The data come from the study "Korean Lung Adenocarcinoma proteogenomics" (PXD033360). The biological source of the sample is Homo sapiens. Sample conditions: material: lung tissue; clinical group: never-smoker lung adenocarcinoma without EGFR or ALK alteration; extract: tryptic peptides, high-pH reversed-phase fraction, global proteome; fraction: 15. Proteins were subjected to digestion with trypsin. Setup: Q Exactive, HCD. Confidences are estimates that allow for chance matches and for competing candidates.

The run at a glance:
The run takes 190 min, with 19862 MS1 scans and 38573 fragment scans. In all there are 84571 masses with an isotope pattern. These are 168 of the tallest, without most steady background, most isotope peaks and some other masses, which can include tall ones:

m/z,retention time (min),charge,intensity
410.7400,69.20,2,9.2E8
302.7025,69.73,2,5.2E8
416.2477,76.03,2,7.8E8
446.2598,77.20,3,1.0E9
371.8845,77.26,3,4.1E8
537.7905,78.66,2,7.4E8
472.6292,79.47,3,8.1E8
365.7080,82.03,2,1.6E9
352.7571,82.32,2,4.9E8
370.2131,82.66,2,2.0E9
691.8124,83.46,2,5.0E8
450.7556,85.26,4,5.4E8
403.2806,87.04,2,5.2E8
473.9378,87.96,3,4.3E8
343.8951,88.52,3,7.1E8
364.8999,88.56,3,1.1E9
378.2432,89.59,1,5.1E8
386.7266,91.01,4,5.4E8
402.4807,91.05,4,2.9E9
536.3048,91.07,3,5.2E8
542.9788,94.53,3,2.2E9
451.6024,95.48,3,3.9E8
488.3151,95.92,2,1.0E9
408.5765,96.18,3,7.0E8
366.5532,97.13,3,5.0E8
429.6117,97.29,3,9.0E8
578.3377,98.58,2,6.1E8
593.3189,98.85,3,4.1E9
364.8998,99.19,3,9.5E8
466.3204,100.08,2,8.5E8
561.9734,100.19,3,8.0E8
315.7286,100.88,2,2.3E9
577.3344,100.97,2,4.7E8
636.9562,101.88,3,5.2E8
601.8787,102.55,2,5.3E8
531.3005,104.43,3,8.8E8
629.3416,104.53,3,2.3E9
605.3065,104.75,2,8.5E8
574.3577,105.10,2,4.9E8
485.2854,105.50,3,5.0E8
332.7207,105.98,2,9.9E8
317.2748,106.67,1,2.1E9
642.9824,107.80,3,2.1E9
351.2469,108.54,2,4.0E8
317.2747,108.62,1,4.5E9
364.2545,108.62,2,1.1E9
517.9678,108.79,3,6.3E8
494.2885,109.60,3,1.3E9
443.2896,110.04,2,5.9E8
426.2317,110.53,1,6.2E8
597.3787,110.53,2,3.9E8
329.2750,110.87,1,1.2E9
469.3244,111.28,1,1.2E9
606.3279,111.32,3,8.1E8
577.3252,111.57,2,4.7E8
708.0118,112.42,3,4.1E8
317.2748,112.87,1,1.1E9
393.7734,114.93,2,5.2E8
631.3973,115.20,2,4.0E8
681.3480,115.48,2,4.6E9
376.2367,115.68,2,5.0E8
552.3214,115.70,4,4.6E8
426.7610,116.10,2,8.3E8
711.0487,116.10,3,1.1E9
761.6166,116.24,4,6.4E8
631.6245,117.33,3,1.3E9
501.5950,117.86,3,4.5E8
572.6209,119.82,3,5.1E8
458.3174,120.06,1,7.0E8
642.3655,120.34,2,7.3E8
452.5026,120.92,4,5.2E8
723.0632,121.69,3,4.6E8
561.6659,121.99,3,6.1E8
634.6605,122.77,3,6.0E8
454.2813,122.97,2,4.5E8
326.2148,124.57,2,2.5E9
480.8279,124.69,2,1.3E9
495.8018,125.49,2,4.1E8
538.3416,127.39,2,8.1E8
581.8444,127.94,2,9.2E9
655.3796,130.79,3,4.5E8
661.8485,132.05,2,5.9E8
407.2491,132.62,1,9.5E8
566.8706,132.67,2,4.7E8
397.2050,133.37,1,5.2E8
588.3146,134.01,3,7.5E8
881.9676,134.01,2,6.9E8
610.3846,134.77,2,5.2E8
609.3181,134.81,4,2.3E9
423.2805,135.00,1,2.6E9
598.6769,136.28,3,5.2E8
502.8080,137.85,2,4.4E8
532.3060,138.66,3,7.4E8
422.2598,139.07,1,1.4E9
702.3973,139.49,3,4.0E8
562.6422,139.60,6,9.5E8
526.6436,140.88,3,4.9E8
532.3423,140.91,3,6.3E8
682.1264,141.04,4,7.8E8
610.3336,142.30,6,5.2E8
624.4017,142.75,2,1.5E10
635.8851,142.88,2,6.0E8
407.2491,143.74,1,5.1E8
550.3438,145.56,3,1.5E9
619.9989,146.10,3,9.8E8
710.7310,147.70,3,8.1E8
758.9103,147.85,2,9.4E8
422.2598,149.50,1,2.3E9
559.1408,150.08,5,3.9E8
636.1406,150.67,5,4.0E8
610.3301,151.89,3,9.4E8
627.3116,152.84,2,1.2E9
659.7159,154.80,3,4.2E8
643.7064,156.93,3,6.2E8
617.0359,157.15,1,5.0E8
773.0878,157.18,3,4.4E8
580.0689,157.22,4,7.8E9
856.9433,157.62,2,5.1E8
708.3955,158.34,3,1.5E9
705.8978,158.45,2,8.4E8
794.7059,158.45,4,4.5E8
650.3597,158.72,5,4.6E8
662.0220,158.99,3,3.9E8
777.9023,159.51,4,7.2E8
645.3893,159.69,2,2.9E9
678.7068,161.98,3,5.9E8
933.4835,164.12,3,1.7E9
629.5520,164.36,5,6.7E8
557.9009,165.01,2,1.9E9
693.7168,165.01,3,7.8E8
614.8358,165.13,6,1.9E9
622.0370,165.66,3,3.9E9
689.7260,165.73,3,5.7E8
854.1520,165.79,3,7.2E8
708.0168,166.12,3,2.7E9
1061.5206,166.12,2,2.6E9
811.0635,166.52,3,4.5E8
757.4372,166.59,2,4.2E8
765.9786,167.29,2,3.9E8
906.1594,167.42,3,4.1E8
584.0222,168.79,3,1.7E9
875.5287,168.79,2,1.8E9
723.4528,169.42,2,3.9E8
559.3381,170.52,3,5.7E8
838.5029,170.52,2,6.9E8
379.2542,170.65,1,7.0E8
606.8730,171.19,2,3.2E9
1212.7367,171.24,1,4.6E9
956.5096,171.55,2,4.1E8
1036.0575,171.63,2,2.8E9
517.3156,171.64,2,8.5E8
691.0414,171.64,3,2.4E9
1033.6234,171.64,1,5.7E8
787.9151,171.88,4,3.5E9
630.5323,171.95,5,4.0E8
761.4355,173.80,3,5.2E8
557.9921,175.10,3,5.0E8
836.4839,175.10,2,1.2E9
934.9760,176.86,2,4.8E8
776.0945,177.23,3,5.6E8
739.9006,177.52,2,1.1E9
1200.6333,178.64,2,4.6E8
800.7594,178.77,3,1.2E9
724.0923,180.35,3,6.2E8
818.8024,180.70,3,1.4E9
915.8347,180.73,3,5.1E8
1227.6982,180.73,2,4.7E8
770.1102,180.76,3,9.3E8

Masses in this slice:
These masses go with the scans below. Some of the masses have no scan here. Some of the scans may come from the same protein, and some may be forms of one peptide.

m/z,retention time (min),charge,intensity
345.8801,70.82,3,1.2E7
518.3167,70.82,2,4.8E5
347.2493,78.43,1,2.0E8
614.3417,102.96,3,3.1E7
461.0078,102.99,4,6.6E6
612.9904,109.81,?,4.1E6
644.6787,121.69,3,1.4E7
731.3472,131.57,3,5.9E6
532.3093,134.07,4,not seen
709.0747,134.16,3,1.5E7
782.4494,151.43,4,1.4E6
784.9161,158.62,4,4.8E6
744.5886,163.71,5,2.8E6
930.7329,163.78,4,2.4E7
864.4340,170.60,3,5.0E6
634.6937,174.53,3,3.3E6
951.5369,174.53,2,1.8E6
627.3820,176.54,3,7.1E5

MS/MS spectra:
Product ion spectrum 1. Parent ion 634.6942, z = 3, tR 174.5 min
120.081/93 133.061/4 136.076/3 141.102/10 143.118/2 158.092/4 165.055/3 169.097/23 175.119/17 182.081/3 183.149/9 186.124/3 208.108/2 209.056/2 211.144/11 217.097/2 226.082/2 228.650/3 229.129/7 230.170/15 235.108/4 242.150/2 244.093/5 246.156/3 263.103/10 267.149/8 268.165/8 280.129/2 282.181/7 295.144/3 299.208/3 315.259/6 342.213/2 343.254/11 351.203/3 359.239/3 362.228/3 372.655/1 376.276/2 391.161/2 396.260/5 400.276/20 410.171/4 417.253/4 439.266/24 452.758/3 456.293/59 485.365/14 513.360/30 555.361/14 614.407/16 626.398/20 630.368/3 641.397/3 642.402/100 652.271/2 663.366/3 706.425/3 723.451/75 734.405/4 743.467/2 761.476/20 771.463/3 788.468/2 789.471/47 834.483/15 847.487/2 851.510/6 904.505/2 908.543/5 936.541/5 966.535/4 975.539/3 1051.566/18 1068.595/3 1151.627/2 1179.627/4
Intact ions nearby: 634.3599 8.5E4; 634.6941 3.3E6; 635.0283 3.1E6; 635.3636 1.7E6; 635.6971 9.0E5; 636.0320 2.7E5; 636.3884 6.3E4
Top hit: (tmt)-LGLEFFDQPAVPLAR
Probability correct: 99%
Protein: DNA-3-methyladenine glycosylase (MPG, P29372)
Annotation: 120.081 is F immonium, 141.102 is internal PA-CO, 158.092 is y1-NH3, 169.097 is internal PA, 175.119 is y1, 183.149 is internal PL-CO, 211.144 is internal PL, 228.650 is y4++, 229.129 is y2-NH3, 230.170 is tag ion, 235.108 is internal FD-CO, 244.093 is internal DQ, 246.156 is y2, 263.103 is internal FD, 267.149 is internal FF-CO, 268.165 is internal PAV, 282.181 is internal PLA, 295.144 is internal FF, 315.259 is a1, 342.213 is y3-NH3, 343.254 is b1, 359.239 is y3, 362.228 is y7++, 391.161 is internal FDQ, 400.276 is b2, 410.171 is internal FFD, 439.266 is y4-NH3, 456.293 is y4, 485.365 is a3, 513.360 is b3, 555.361 is y5, 614.407 is a4, 626.398 is y6, 642.402 is b4, 706.425 is y7-NH3, 723.451 is y7, 761.476 is a5, 771.463 is b5-H2O, 789.471 is b5, 834.483 is y8-NH3, 851.510 is y8, 908.543 is a6, 936.541 is b6, 966.535 is y9, 1051.566 is b7, 1151.627 is a8, 1179.627 is b8

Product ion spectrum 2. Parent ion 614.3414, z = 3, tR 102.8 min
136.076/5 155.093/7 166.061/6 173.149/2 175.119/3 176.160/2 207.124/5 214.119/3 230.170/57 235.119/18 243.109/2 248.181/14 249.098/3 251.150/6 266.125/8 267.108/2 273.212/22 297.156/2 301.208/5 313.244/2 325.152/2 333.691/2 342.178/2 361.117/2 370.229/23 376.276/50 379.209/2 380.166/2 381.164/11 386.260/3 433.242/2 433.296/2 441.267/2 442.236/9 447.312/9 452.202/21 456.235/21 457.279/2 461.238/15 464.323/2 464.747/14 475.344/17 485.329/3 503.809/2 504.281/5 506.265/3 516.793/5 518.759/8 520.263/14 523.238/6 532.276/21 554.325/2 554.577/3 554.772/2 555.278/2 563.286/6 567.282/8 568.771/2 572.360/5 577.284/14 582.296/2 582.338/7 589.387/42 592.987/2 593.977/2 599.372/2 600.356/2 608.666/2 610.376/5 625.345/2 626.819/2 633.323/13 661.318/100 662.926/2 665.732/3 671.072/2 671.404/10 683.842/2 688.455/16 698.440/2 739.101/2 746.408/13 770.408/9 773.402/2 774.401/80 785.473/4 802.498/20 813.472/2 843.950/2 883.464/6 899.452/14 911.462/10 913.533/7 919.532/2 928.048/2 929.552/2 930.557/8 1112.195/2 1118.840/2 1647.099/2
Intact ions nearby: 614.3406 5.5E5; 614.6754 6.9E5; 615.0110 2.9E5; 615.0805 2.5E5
Top hit: (tmt)-AC(cam)AELHQNVNVK(tmt)
Probability correct: 99%
Protein: Vacuolar protein sorting-associated protein 35 (VPS35, Q96QK1)
Annotation: 214.119 is internal NV, 230.170 is tag ion, 243.109 is internal QN, 251.150 is internal LH, 266.125 is internal HQ, 273.212 is a1, 301.208 is b1, 342.178 is internal QNV, 361.117 is internal C(cam)AE, 376.276 is y1, 379.209 is internal LHQ, 380.166 is internal HQN, 433.242 is a2, 456.235 is b6++, 461.238 is b2, 475.344 is y2, 504.281 is a3, 520.263 is b7++, 532.276 is b3, 568.771 is b8-NH3++, 572.360 is y3-NH3, 577.284 is b8++, 582.338 is y8-NH3++, 589.387 is y3, 608.666 is prec-NH3+++, 626.819 is b9++, 633.323 is a4, 661.318 is b4, 683.842 is b10++, 688.455 is y4, 746.408 is a5, 774.401 is b5, 785.473 is y5-NH3, 802.498 is y5, 883.464 is a6, 911.462 is b6, 913.533 is y6-NH3, 930.557 is y6

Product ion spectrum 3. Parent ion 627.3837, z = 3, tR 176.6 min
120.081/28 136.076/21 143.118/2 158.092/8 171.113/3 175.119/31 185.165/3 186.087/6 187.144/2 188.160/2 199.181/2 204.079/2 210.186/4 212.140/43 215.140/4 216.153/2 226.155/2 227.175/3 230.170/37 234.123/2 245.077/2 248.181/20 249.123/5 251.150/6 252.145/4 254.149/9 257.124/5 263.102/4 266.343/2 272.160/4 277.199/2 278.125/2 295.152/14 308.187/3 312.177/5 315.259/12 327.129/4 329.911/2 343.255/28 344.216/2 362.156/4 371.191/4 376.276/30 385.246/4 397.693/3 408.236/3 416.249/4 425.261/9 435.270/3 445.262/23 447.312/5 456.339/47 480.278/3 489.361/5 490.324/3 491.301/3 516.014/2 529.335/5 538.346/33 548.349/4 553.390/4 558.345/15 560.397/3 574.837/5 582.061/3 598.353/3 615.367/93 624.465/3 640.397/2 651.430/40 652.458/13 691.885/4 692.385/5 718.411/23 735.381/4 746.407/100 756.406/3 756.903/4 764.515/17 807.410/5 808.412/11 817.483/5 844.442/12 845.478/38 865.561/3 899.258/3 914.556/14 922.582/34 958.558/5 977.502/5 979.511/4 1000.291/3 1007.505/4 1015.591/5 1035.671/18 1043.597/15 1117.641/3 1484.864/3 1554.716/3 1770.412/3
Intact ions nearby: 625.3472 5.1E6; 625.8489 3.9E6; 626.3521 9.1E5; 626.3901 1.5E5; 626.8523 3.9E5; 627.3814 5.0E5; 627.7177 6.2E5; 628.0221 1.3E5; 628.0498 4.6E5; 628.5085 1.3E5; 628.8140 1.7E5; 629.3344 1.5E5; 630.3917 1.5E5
Top hit: (tmt)-TNLGMVLGTLILLHR
Probability correct: 99%
Protein: Paladin (PALD1, Q9ULE6)
Annotation: 143.118 is internal LG-CO, 158.092 is y1-NH3, 171.113 is internal LG, 175.119 is y1, 187.144 is internal TL-CO, 199.181 is internal LI-CO, 215.140 is internal TL, 227.175 is internal LI, 230.170 is tag ion, 251.150 is internal LH, 254.149 is internal LGT-H2O, 272.160 is internal LGT, 295.152 is y2-NH3, 312.177 is y2, 385.246 is internal LGTL, 408.236 is y3-NH3, 425.261 is y3, 445.262 is b2, 538.346 is y4, 558.345 is b3, 615.367 is b4, 651.430 is y5, 718.411 is a5, 746.407 is b5, 764.515 is y6, 817.483 is a6, 845.478 is b6, 865.561 is y7, 922.582 is y8, 958.558 is b7, 1015.591 is b8, 1035.671 is y9

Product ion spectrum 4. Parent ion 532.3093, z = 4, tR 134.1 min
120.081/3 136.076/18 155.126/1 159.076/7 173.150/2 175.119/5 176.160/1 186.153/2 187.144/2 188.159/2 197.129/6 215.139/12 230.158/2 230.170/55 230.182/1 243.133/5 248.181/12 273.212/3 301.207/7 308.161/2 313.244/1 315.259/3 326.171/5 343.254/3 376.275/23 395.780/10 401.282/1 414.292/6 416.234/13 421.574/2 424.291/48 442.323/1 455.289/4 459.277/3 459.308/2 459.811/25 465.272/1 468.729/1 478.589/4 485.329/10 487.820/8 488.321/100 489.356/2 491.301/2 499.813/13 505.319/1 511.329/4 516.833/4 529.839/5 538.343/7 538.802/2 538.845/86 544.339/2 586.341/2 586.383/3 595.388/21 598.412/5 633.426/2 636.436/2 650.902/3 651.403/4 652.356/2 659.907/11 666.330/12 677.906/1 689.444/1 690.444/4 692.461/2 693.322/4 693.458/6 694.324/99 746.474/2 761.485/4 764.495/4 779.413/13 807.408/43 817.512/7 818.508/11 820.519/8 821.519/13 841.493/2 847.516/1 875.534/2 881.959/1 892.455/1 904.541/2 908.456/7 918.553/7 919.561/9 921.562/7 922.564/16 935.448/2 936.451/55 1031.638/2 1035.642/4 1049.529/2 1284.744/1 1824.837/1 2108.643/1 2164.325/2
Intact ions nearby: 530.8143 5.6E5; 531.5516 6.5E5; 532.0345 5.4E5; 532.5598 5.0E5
Top hit: (tmt)-ADDYIEITGAGGK(tmt)K(tmt) with an M+1 precursor
Probability correct: 99%
Protein: Deoxynucleoside triphosphate triphosphohydrolase SAMHD1 (SAMHD1, Q9Y3Z3)
Annotation: 136.076 is Y immonium, 159.076 is internal TG, 187.144 is internal IT-CO, 197.129 is internal IT-H2O, 215.139 is internal IT, 230.170 is tag ion, 243.133 is internal IE, 273.212 is a1, 301.207 is b1, 376.275 is y1, 395.780 is y3++, 416.234 is b2, 424.291 is y4++, 459.811 is y5++, 488.321 is y6++, 529.839 is y7-H2O++, 538.845 is y7++, 586.383 is y8-H2O++, 595.388 is y8++, 650.902 is y9-H2O++, 651.403 is y9-H2O++ M+1, 659.907 is y9++, 666.330 is a4, 694.324 is b4, 779.413 is a5, 807.408 is b5, 908.456 is a6, 936.451 is b6, 1049.529 is b7

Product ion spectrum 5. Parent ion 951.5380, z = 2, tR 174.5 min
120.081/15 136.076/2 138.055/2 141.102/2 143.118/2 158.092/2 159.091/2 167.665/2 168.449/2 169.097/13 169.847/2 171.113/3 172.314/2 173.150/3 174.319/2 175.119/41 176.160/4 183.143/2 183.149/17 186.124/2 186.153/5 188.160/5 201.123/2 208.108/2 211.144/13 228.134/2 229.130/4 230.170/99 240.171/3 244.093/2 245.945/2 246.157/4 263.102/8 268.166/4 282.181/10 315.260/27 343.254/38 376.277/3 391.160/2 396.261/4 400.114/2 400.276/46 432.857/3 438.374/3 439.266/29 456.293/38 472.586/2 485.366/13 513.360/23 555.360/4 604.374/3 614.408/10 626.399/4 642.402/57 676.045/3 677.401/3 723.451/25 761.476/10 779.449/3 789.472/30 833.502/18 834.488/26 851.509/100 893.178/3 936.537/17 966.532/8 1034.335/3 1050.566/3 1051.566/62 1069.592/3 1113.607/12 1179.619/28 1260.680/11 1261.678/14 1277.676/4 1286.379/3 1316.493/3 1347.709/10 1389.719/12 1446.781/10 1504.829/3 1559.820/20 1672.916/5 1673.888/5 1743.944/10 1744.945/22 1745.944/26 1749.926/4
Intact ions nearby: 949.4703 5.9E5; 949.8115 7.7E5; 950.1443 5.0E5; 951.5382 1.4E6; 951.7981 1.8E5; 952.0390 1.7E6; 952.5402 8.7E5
The same neutral mass as scan 1, in a different charge state and at about the same time. Recurring here: that scan's y1, y2, y4, y5, y6, y7, y8 and y9.
Top hit: (tmt)-LGLEFFDQPAVPLAR
Probability correct: 99%
Protein: DNA-3-methyladenine glycosylase (MPG, P29372)
Annotation: 120.081 is F immonium, 141.102 is internal PA-CO, 143.118 is internal GL-CO, 158.092 is y1-NH3, 169.097 is internal PA, 171.113 is internal GL, 175.119 is y1, 183.149 is internal PL-CO, 211.144 is internal PL, 229.130 is y2-NH3, 230.170 is tag ion, 244.093 is internal DQ, 246.157 is y2, 263.102 is internal FD, 268.166 is internal PAV, 282.181 is internal PLA, 315.260 is a1, 343.254 is b1, 391.160 is internal FDQ, 400.276 is b2, 439.266 is y4-NH3, 456.293 is y4, 485.366 is a3, 513.360 is b3, 555.360 is y5, 614.408 is a4, 626.399 is y6, 642.402 is b4, 723.451 is y7, 761.476 is a5, 789.472 is b5, 834.488 is y8-NH3, 851.509 is y8, 936.537 is b6, 966.532 is y9, 1051.566 is b7, 1113.607 is y10, 1179.619 is b8, 1260.680 is y11, 1261.678 is y11 M+1, 1347.709 is b10, 1389.719 is y12, 1446.781 is b11, 1559.820 is y14

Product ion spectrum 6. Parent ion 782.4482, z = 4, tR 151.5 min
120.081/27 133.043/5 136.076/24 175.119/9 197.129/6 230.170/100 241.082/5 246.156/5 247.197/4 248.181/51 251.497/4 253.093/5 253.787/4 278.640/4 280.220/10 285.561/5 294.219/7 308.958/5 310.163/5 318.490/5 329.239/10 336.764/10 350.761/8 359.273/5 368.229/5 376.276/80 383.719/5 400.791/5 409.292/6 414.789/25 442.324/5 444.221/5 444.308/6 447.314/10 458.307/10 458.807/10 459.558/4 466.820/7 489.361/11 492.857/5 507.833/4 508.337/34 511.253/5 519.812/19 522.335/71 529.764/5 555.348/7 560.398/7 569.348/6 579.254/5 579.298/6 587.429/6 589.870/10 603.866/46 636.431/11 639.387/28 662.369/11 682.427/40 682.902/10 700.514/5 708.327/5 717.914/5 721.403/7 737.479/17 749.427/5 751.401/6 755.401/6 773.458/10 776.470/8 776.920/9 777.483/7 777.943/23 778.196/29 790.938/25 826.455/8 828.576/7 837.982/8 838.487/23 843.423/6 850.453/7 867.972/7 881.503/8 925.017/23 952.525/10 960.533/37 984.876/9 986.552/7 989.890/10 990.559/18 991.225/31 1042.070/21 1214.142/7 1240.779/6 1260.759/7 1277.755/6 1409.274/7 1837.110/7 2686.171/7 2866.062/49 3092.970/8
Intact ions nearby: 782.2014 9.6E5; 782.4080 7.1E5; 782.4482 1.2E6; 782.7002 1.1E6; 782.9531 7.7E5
Top hit: (tmt)-K(tmt)LQSQYASSEATISQLRSELAK(tmt) with an M+1 precursor
Probability correct: 99%
Protein: Early endosome antigen 1 (EEA1, Q15075)
Annotation: 136.076 is Y immonium, 230.170 is tag ion, 294.219 is b1++, 350.761 is b2++, 376.276 is y1, 414.789 is b3++, 447.314 is y2, 458.307 is b4++, 458.807 is b4++ M+1, 522.335 is b5++, 560.398 is y3, 587.429 is b1, 603.866 is b6++, 639.387 is b7++, 682.902 is b8++, 700.514 is b2, 773.458 is y12++, 776.470 is y5, 777.943 is prec-NH3++++, 778.196 is prec-NH3++++ M+1, 790.938 is b10++, 826.455 is b11++, 828.576 is b3, 837.982 is y13++, 838.487 is y13++ M+1, 867.972 is b12-H2O++, 881.503 is y14++, 925.017 is y15++, 960.533 is y16++, 1042.070 is y17++, 1260.759 is y9, 1277.755 is b7

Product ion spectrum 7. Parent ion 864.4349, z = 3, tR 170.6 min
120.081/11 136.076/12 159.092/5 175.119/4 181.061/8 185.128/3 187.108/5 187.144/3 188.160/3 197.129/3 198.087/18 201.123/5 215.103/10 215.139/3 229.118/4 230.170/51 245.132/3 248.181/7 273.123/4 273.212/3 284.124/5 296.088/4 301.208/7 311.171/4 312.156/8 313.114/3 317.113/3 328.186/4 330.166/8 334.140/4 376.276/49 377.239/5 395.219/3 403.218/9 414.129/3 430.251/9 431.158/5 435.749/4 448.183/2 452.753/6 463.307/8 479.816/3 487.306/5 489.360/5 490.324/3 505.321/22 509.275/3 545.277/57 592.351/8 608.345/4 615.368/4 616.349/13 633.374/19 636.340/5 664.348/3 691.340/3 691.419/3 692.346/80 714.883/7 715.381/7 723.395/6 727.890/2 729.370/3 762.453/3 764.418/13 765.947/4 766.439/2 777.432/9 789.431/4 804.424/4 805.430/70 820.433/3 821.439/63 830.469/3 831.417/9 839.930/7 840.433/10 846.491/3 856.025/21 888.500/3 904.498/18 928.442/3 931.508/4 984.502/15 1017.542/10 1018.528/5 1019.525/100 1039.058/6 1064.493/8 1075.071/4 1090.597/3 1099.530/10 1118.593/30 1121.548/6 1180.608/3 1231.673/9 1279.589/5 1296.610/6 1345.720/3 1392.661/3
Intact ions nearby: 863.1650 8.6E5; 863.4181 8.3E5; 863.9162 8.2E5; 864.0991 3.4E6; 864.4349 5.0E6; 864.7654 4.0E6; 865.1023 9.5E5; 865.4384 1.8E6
Top hit: (tmt)-AEDFIVDVINM(ox)DYGMQEK(tmt)
Probability correct: 90%
Protein: Deoxynucleoside triphosphate triphosphohydrolase SAMHD1 (SAMHD1, Q9Y3Z3)
Annotation: 120.081 is F immonium, 136.076 is Y immonium, 187.108 is internal VD-CO, 215.103 is internal VD, 230.170 is tag ion, 273.212 is a1, 301.208 is b1, 328.186 is internal IVD, 376.276 is y1, 430.251 is b2, 487.306 is y2-H2O, 505.321 is y2, 545.277 is b3, 615.368 is y3-H2O, 616.349 is y3-NH3, 633.374 is y3, 664.348 is a4, 692.346 is b4, 764.418 is y4, 777.432 is a5, 805.430 is b5, 821.439 is y5, 904.498 is b6, 984.502 is y6, 1019.525 is b7, 1090.597 is a8, 1099.530 is y7, 1118.593 is b8, 1231.673 is b9, 1296.610 is y9-CH4SO, 1345.720 is b10

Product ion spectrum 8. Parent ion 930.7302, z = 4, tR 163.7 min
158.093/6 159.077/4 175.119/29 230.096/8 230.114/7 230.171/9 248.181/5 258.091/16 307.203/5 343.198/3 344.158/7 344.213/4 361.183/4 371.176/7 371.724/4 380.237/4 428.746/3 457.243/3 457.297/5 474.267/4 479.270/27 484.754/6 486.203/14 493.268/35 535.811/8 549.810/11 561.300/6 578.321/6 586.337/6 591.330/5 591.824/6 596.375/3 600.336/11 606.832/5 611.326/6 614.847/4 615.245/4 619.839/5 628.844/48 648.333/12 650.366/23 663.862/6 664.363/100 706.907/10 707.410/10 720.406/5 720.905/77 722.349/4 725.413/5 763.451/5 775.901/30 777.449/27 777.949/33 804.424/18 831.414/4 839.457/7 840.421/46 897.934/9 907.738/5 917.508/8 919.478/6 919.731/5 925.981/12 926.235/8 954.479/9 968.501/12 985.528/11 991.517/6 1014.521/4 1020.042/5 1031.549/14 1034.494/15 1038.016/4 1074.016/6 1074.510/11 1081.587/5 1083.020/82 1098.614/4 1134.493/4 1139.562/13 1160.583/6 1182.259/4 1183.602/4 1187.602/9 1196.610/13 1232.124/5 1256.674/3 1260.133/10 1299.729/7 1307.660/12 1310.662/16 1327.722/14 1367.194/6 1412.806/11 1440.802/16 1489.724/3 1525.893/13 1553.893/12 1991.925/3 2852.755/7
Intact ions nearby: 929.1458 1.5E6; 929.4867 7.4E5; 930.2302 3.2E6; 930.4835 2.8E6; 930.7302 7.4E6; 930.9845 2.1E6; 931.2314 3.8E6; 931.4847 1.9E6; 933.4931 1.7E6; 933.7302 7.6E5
Top hit: (tmt)-NIRENEITGALLPC(cam)LDESRFENLGVSSLGER with an M+2 precursor
Probability correct: 99%
Protein: Deoxynucleoside triphosphate triphosphohydrolase SAMHD1 (SAMHD1, Q9Y3Z3)
Annotation: 158.093 is y1-NH3, 159.077 is internal TG, 175.119 is y1, 230.096 is internal PC(cam)-CO, 230.114 is internal TGA, 230.171 is tag ion, 258.091 is internal PC(cam), 307.203 is b3++, 343.198 is internal ITGA, 344.158 is y3-NH3, 344.213 is b1, 361.183 is y3, 371.176 is internal LPC(cam), 371.724 is b4++, 428.746 is b5++, 457.243 is y4-NH3, 457.297 is b2, 474.267 is y4, 484.754 is b6-NH3++, 486.203 is internal PC(cam)LD, 493.268 is b6++, 549.810 is b7++, 561.300 is y5, 591.330 is b8-H2O++, 591.824 is b8-NH3++, 596.375 is b3-NH3, 600.336 is b8++, 615.245 is internal PC(cam)LDE, 619.839 is b9-H2O++, 628.844 is b9++, 648.333 is y6, 664.363 is b10++, 720.905 is b11++, 722.349 is y19+++, 725.413 is b4-NH3, 775.901 is y14++, 777.449 is b12++, 777.949 is b12++ M+1, 804.424 is y8, 831.414 is y15-H2O++, 839.457 is b5-NH3, 840.421 is y15++, 897.934 is y16++, 917.508 is y9, 925.981 is prec-NH3++++, 926.235 is prec-NH3++++ M+1, 954.479 is y17++, 968.501 is b6-NH3, 985.528 is b6, 1014.521 is y10-NH3, 1020.042 is b16++, 1031.549 is y10, 1034.494 is y18++, 1074.016 is y19-H2O++, 1074.510 is y19-NH3++, 1081.587 is b7-NH3, 1083.020 is y19++, 1098.614 is b7, 1139.562 is y20++, 1160.583 is y11, 1256.674 is b9, 1260.133 is y23++, 1299.729 is a10, 1307.660 is y12, 1310.662 is y24++, 1327.722 is b10, 1367.194 is y25++, 1412.806 is a11, 1440.802 is b11, 1525.893 is a12, 1553.893 is b12

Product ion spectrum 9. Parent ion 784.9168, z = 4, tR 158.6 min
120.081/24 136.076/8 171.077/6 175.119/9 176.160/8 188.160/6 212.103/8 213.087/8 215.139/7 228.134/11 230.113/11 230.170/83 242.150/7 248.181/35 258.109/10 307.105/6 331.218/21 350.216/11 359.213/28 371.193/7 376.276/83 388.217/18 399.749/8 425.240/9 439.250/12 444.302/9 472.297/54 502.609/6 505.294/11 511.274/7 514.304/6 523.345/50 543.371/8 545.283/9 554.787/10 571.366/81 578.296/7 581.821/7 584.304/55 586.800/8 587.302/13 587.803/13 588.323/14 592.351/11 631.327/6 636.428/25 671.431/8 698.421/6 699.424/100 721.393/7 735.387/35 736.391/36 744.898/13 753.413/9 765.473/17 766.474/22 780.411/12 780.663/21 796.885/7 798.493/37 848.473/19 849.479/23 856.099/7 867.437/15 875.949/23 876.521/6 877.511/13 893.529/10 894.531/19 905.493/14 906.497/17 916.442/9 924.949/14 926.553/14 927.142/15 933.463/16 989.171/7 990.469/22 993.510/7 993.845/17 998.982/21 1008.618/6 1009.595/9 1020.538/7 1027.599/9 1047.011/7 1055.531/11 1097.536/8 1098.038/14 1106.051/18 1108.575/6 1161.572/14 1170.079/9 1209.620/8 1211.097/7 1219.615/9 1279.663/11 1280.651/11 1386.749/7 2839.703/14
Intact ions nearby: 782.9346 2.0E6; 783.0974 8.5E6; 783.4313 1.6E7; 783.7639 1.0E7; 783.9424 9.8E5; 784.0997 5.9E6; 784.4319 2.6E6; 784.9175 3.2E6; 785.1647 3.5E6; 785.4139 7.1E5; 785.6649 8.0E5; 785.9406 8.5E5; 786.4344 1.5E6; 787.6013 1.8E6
Top hit: (tmt)-ELVQVQTLMDNMTLERERESEK(tmt)
Probability correct: 99%
Protein: Early endosome antigen 1 (EEA1, Q15075)
Annotation: 212.103 is internal QT-H2O, 215.139 is internal TL, 228.134 is internal VQ, 230.113 is internal QT, 230.170 is tag ion, 331.218 is a1, 359.213 is b1, 376.276 is y1, 388.217 is y7+++, 439.250 is y5++, 444.302 is a2, 472.297 is b2, 502.609 is y10+++, 543.371 is a3, 571.366 is b3, 581.821 is y7++, 584.304 is y12+++, 592.351 is y3, 671.431 is a4, 699.424 is b4, 721.393 is y4, 744.898 is y10-NH3++, 753.413 is y10++, 780.411 is prec-H2O++++, 780.663 is prec-NH3++++, 798.493 is b5, 856.099 is y19+++, 867.437 is y12-NH3++, 875.949 is y12++, 924.949 is y13-NH3++, 926.553 is b6, 933.463 is y13++, 990.469 is y14-NH3++, 998.982 is y14++, 1009.595 is b7-H2O, 1027.599 is b7, 1047.011 is y15-NH3++, 1055.531 is y15++, 1097.536 is y16-NH3++, 1098.038 is y16-NH3++ M+1, 1106.051 is y16++, 1161.572 is y17-NH3++, 1170.079 is y17++, 1211.097 is y18-NH3++, 1219.615 is y18++, 1386.749 is b10

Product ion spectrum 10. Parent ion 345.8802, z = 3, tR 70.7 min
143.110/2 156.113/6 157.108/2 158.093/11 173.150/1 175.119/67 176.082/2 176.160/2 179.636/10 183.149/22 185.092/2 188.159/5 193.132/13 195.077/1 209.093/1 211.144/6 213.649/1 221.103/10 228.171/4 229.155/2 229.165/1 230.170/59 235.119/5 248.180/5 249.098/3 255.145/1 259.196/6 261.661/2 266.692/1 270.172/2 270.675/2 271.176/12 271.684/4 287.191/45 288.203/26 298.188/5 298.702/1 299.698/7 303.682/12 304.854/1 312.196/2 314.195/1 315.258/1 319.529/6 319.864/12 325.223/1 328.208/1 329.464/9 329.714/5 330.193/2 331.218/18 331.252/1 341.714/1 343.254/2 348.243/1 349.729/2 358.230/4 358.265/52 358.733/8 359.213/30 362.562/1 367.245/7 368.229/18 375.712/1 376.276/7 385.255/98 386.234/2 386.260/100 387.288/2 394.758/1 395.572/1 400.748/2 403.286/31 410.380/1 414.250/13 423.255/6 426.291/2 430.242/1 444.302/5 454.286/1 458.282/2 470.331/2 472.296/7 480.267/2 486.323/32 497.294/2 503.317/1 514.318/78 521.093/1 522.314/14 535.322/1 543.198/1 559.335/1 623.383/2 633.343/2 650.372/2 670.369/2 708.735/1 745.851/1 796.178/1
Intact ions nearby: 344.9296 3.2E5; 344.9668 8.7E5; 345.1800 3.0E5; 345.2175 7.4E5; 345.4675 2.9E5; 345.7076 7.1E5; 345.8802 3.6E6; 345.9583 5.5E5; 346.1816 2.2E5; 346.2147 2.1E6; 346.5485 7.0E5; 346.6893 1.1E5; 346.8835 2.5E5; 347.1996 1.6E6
Top hit: (tmt)-GVQHPLR
Probability correct: 98%
Protein: Vacuolar protein sorting-associated protein 35 (VPS35, Q96QK1)
Annotation: 157.108 is y1-H2O, 158.093 is y1-NH3, 175.119 is y1, 183.149 is internal PL-CO, 193.132 is y3++, 211.144 is internal PL, 230.170 is tag ion, 235.119 is internal HP, 259.196 is a1, 261.661 is y4++, 271.176 is y2-NH3, 287.191 is b1, 288.203 is y2, 358.265 is a2, 367.245 is y3-H2O, 368.229 is y3-NH3, 385.255 is y3, 386.260 is b2, 486.323 is a3, 497.294 is b3-NH3, 514.318 is b3, 522.314 is y4, 633.343 is y5-NH3, 650.372 is y5

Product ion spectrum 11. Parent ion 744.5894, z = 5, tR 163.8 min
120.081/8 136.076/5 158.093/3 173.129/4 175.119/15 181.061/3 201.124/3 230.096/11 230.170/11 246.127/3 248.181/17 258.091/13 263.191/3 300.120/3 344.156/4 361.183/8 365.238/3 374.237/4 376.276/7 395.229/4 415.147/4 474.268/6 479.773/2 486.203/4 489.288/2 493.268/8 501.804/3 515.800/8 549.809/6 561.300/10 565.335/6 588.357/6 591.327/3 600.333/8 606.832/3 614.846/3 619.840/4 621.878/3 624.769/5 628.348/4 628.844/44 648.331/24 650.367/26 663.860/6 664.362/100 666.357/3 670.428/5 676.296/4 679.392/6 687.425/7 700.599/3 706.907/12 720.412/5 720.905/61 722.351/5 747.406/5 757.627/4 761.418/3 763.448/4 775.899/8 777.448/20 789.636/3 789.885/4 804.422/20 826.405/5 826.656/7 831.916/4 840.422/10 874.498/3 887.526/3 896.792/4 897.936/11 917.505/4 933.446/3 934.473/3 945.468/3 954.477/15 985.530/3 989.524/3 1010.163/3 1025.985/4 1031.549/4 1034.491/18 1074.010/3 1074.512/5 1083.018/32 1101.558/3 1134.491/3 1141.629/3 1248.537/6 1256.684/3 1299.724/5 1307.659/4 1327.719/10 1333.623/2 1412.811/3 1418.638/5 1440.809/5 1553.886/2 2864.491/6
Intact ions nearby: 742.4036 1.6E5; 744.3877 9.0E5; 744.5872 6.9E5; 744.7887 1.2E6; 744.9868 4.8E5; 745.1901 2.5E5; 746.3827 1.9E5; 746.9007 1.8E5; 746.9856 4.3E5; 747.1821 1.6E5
Top hit: (tmt)-NIRENEITGALLPC(cam)LDESRFENLGVSSLGER with an M+1 precursor
Probability correct: 99%
Protein: Deoxynucleoside triphosphate triphosphohydrolase SAMHD1 (SAMHD1, Q9Y3Z3)
Annotation: 120.081 is F immonium, 158.093 is y1-NH3, 173.129 is internal SL-CO, 175.119 is y1, 201.124 is internal SL, 230.096 is internal PC(cam)-CO, 230.170 is tag ion, 258.091 is internal PC(cam), 344.156 is y3-NH3, 361.183 is y3, 474.268 is y4, 486.203 is internal PC(cam)LD, 493.268 is b6++, 549.809 is b7++, 561.300 is y5, 591.327 is b8-H2O++, 600.333 is b8++, 619.840 is b9-H2O++, 628.844 is b9++, 648.331 is y6, 664.362 is b10++, 720.905 is b11++, 722.351 is y19+++, 747.406 is y7, 775.899 is y14++, 777.448 is b12++, 804.422 is y8, 831.916 is y15-NH3++, 840.422 is y15++, 897.936 is y16++, 917.505 is y9, 934.473 is b22+++, 945.468 is y17-H2O++, 954.477 is y17++, 985.530 is b6, 1025.985 is y18-NH3++, 1031.549 is y10, 1034.491 is y18++, 1074.010 is y19-H2O++, 1074.512 is y19-NH3++, 1083.018 is y19++, 1256.684 is b9, 1299.724 is a10, 1307.659 is y12, 1327.719 is b10, 1412.811 is a11, 1440.809 is b11, 1553.886 is b12

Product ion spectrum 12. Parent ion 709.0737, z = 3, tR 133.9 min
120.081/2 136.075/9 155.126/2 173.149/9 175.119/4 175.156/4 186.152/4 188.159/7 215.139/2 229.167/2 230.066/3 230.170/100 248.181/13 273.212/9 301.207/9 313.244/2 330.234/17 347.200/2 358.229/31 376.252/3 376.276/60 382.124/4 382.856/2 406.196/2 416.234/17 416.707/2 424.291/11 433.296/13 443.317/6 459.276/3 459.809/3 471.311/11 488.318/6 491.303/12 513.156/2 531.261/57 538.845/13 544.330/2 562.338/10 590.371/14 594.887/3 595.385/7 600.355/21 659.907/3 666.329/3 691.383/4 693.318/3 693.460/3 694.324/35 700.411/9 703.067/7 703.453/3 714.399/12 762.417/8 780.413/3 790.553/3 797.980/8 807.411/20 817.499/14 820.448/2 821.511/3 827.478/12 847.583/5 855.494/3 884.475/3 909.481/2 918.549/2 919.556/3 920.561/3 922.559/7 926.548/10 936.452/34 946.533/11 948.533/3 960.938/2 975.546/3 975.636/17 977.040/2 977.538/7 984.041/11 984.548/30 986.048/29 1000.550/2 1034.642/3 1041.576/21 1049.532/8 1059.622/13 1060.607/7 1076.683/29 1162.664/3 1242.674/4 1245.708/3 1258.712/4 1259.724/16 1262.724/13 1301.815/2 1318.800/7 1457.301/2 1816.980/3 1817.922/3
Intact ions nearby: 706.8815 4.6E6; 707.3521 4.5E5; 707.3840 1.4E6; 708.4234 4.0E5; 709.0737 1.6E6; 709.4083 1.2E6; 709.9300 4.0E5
Top hit: (tmt)-ADDYIEITGAGGK(tmt)K(tmt)
Probability correct: 99%
Protein: Deoxynucleoside triphosphate triphosphohydrolase SAMHD1 (SAMHD1, Q9Y3Z3)
Annotation: 136.075 is Y immonium, 230.170 is tag ion, 273.212 is a1, 301.207 is b1, 376.276 is y1, 406.196 is internal YIE, 416.234 is b2, 424.291 is y4++, 459.809 is y5++, 488.318 is y6++, 531.261 is b3, 538.845 is y7++, 595.385 is y8++, 659.907 is y9++, 666.329 is a4, 694.324 is b4, 703.067 is prec-H2O+++, 790.553 is y3, 797.980 is y11++, 807.411 is b5, 847.583 is y4, 855.494 is y12++, 936.452 is b6, 975.636 is y6, 1049.532 is b7, 1076.683 is y7, 1318.800 is y9

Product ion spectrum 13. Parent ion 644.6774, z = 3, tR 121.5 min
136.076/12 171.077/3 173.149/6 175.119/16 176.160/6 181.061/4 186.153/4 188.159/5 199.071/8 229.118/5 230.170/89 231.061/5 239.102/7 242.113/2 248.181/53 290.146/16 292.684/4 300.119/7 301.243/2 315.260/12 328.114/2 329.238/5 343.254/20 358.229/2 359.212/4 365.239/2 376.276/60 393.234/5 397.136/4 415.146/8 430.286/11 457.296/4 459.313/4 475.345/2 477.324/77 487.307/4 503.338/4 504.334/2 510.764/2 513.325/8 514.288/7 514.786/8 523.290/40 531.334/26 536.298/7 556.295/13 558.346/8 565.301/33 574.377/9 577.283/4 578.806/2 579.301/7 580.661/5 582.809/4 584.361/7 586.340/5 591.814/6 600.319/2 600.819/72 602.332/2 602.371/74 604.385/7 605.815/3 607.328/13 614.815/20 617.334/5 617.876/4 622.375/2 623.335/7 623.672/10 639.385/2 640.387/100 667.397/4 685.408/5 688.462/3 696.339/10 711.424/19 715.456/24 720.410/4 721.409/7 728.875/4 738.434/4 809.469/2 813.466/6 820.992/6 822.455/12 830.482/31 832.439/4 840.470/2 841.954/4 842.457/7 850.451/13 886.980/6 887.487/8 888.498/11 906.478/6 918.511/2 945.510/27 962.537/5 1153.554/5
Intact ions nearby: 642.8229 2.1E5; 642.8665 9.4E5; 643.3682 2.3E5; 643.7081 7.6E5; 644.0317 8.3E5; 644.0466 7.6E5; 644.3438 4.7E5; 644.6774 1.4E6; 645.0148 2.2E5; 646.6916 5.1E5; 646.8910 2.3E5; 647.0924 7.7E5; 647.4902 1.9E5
Top hit: (tmt)-ISTAIDDM(ox)EAYTK(tmt)
Probability correct: 90%
Protein: Deoxynucleoside triphosphate triphosphohydrolase SAMHD1 (SAMHD1, Q9Y3Z3)
Annotation: 136.076 is Y immonium, 229.118 is internal ID, 230.170 is tag ion, 231.061 is internal DD, 315.260 is a1, 343.254 is b1, 376.276 is y1, 430.286 is b2, 459.313 is y2-H2O, 477.324 is y2, 503.338 is a3, 513.325 is b3-H2O, 531.334 is b3, 574.377 is a4, 584.361 is b4-H2O, 602.371 is b4, 622.375 is y3-H2O, 640.387 is y3, 711.424 is y4, 715.456 is b5, 822.455 is y5-H2O, 830.482 is b6, 840.470 is y5, 945.510 is b7, 1153.554 is y8-CH4SO

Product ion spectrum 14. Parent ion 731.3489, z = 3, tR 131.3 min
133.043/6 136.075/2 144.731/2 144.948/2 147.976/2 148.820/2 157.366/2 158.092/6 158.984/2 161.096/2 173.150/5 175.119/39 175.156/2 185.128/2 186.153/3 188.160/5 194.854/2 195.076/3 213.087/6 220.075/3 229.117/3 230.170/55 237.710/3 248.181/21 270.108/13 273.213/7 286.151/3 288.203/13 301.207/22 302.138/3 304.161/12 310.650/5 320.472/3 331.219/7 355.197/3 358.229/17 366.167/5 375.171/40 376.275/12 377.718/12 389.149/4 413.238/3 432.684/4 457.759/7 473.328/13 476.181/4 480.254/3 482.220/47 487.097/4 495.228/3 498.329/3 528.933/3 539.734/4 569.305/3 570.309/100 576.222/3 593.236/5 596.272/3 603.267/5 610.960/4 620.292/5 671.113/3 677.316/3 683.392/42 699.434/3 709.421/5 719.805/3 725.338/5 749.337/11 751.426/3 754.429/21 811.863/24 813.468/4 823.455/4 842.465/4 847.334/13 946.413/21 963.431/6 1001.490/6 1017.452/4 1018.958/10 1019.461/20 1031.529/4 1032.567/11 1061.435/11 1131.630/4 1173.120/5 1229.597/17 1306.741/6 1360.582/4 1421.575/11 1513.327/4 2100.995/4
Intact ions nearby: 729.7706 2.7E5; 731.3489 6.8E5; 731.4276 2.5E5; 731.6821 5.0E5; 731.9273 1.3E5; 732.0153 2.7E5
Top hit: (tmt)-AGPDLASC(cam)LDVDEC(cam)RER
Probability correct: 99%
Protein: Latent-transforming growth factor beta-binding protein 4 (LTBP4, Q8N2S1)
Annotation: 133.043 is C(cam) immonium, 158.092 is y1-NH3, 175.119 is y1, 185.128 is internal LA, 213.087 is internal PD, 229.117 is internal DL, 230.170 is tag ion, 270.108 is internal GPD, 273.213 is a1, 286.151 is y2-H2O, 301.207 is b1, 302.138 is y4-NH3++, 304.161 is y2, 310.650 is y4++, 358.229 is b2, 366.167 is y5-H2O++, 375.171 is y5++, 389.149 is internal C(cam)LD, 432.684 is y6++, 476.181 is internal SC(cam)LD, 482.220 is y7++, 539.734 is y8++, 570.309 is b4, 596.272 is y9++, 603.267 is y4-NH3, 620.292 is y4, 683.392 is b5, 719.805 is y11++, 725.338 is prec-H2O+++, 749.337 is y5, 754.429 is b6, 811.863 is y13++, 823.455 is b7-H2O, 847.334 is y6-NH3, 946.413 is y16++, 963.431 is y7, 1001.490 is b8, 1061.435 is y8-NH3, 1229.597 is b10, 1421.575 is y11-NH3

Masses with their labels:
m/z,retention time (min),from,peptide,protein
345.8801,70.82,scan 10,(tmt)-GVQHPLR,VPS35
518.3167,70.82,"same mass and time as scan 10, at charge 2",(tmt)-GVQHPLR,VPS35
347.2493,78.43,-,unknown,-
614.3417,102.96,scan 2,(tmt)-AC(cam)AELHQNVNVK(tmt),VPS35
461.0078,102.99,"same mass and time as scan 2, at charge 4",(tmt)-AC(cam)AELHQNVNVK(tmt),VPS35
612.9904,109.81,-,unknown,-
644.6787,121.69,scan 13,(tmt)-ISTAIDDM(ox)EAYTK(tmt),SAMHD1
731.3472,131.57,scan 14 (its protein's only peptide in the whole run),(tmt)-AGPDLASC(cam)LDVDEC(cam)RER,LTBP4 (rests on one peptide)
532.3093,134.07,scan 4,(tmt)-ADDYIEITGAGGK(tmt)K(tmt) with an M+1 precursor,SAMHD1
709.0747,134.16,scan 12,(tmt)-ADDYIEITGAGGK(tmt)K(tmt),SAMHD1
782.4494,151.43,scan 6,(tmt)-K(tmt)LQSQYASSEATISQLRSELAK(tmt) with an M+1 precursor,EEA1
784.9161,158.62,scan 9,(tmt)-ELVQVQTLMDNMTLERERESEK(tmt),EEA1
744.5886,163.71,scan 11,(tmt)-NIRENEITGALLPC(cam)LDESRFENLGVSSLGER with an M+1 precursor,SAMHD1
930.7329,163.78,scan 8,(tmt)-NIRENEITGALLPC(cam)LDESRFENLGVSSLGER with an M+2 precursor,SAMHD1
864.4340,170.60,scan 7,(tmt)-AEDFIVDVINM(ox)DYGMQEK(tmt),SAMHD1
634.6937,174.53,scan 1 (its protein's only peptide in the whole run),(tmt)-LGLEFFDQPAVPLAR,MPG (rests on one peptide)
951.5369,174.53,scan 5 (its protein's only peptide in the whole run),(tmt)-LGLEFFDQPAVPLAR,MPG (rests on one peptide)
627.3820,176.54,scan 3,(tmt)-TNLGMVLGTLILLHR,PALD1

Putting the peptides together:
- Scans 2 and 10: 2 peptides of Vacuolar protein sorting-associated protein 35 (VPS35, Q96QK1). These scans cover residues 139-145 and 285-296 of its 796 residues.
- Scans 4, 7, 8, 11, 12 and 13: 4 peptides of Deoxynucleoside triphosphate triphosphohydrolase SAMHD1 (SAMHD1, Q9Y3Z3). These scans cover residues 67-97, 393-406, 409-421 and 495-512 of its 626 residues.
- Scans 6 and 9: 2 peptides of Early endosome antigen 1 (EEA1, Q15075). These scans cover residues 229-250 and 257-278 of its 1411 residues.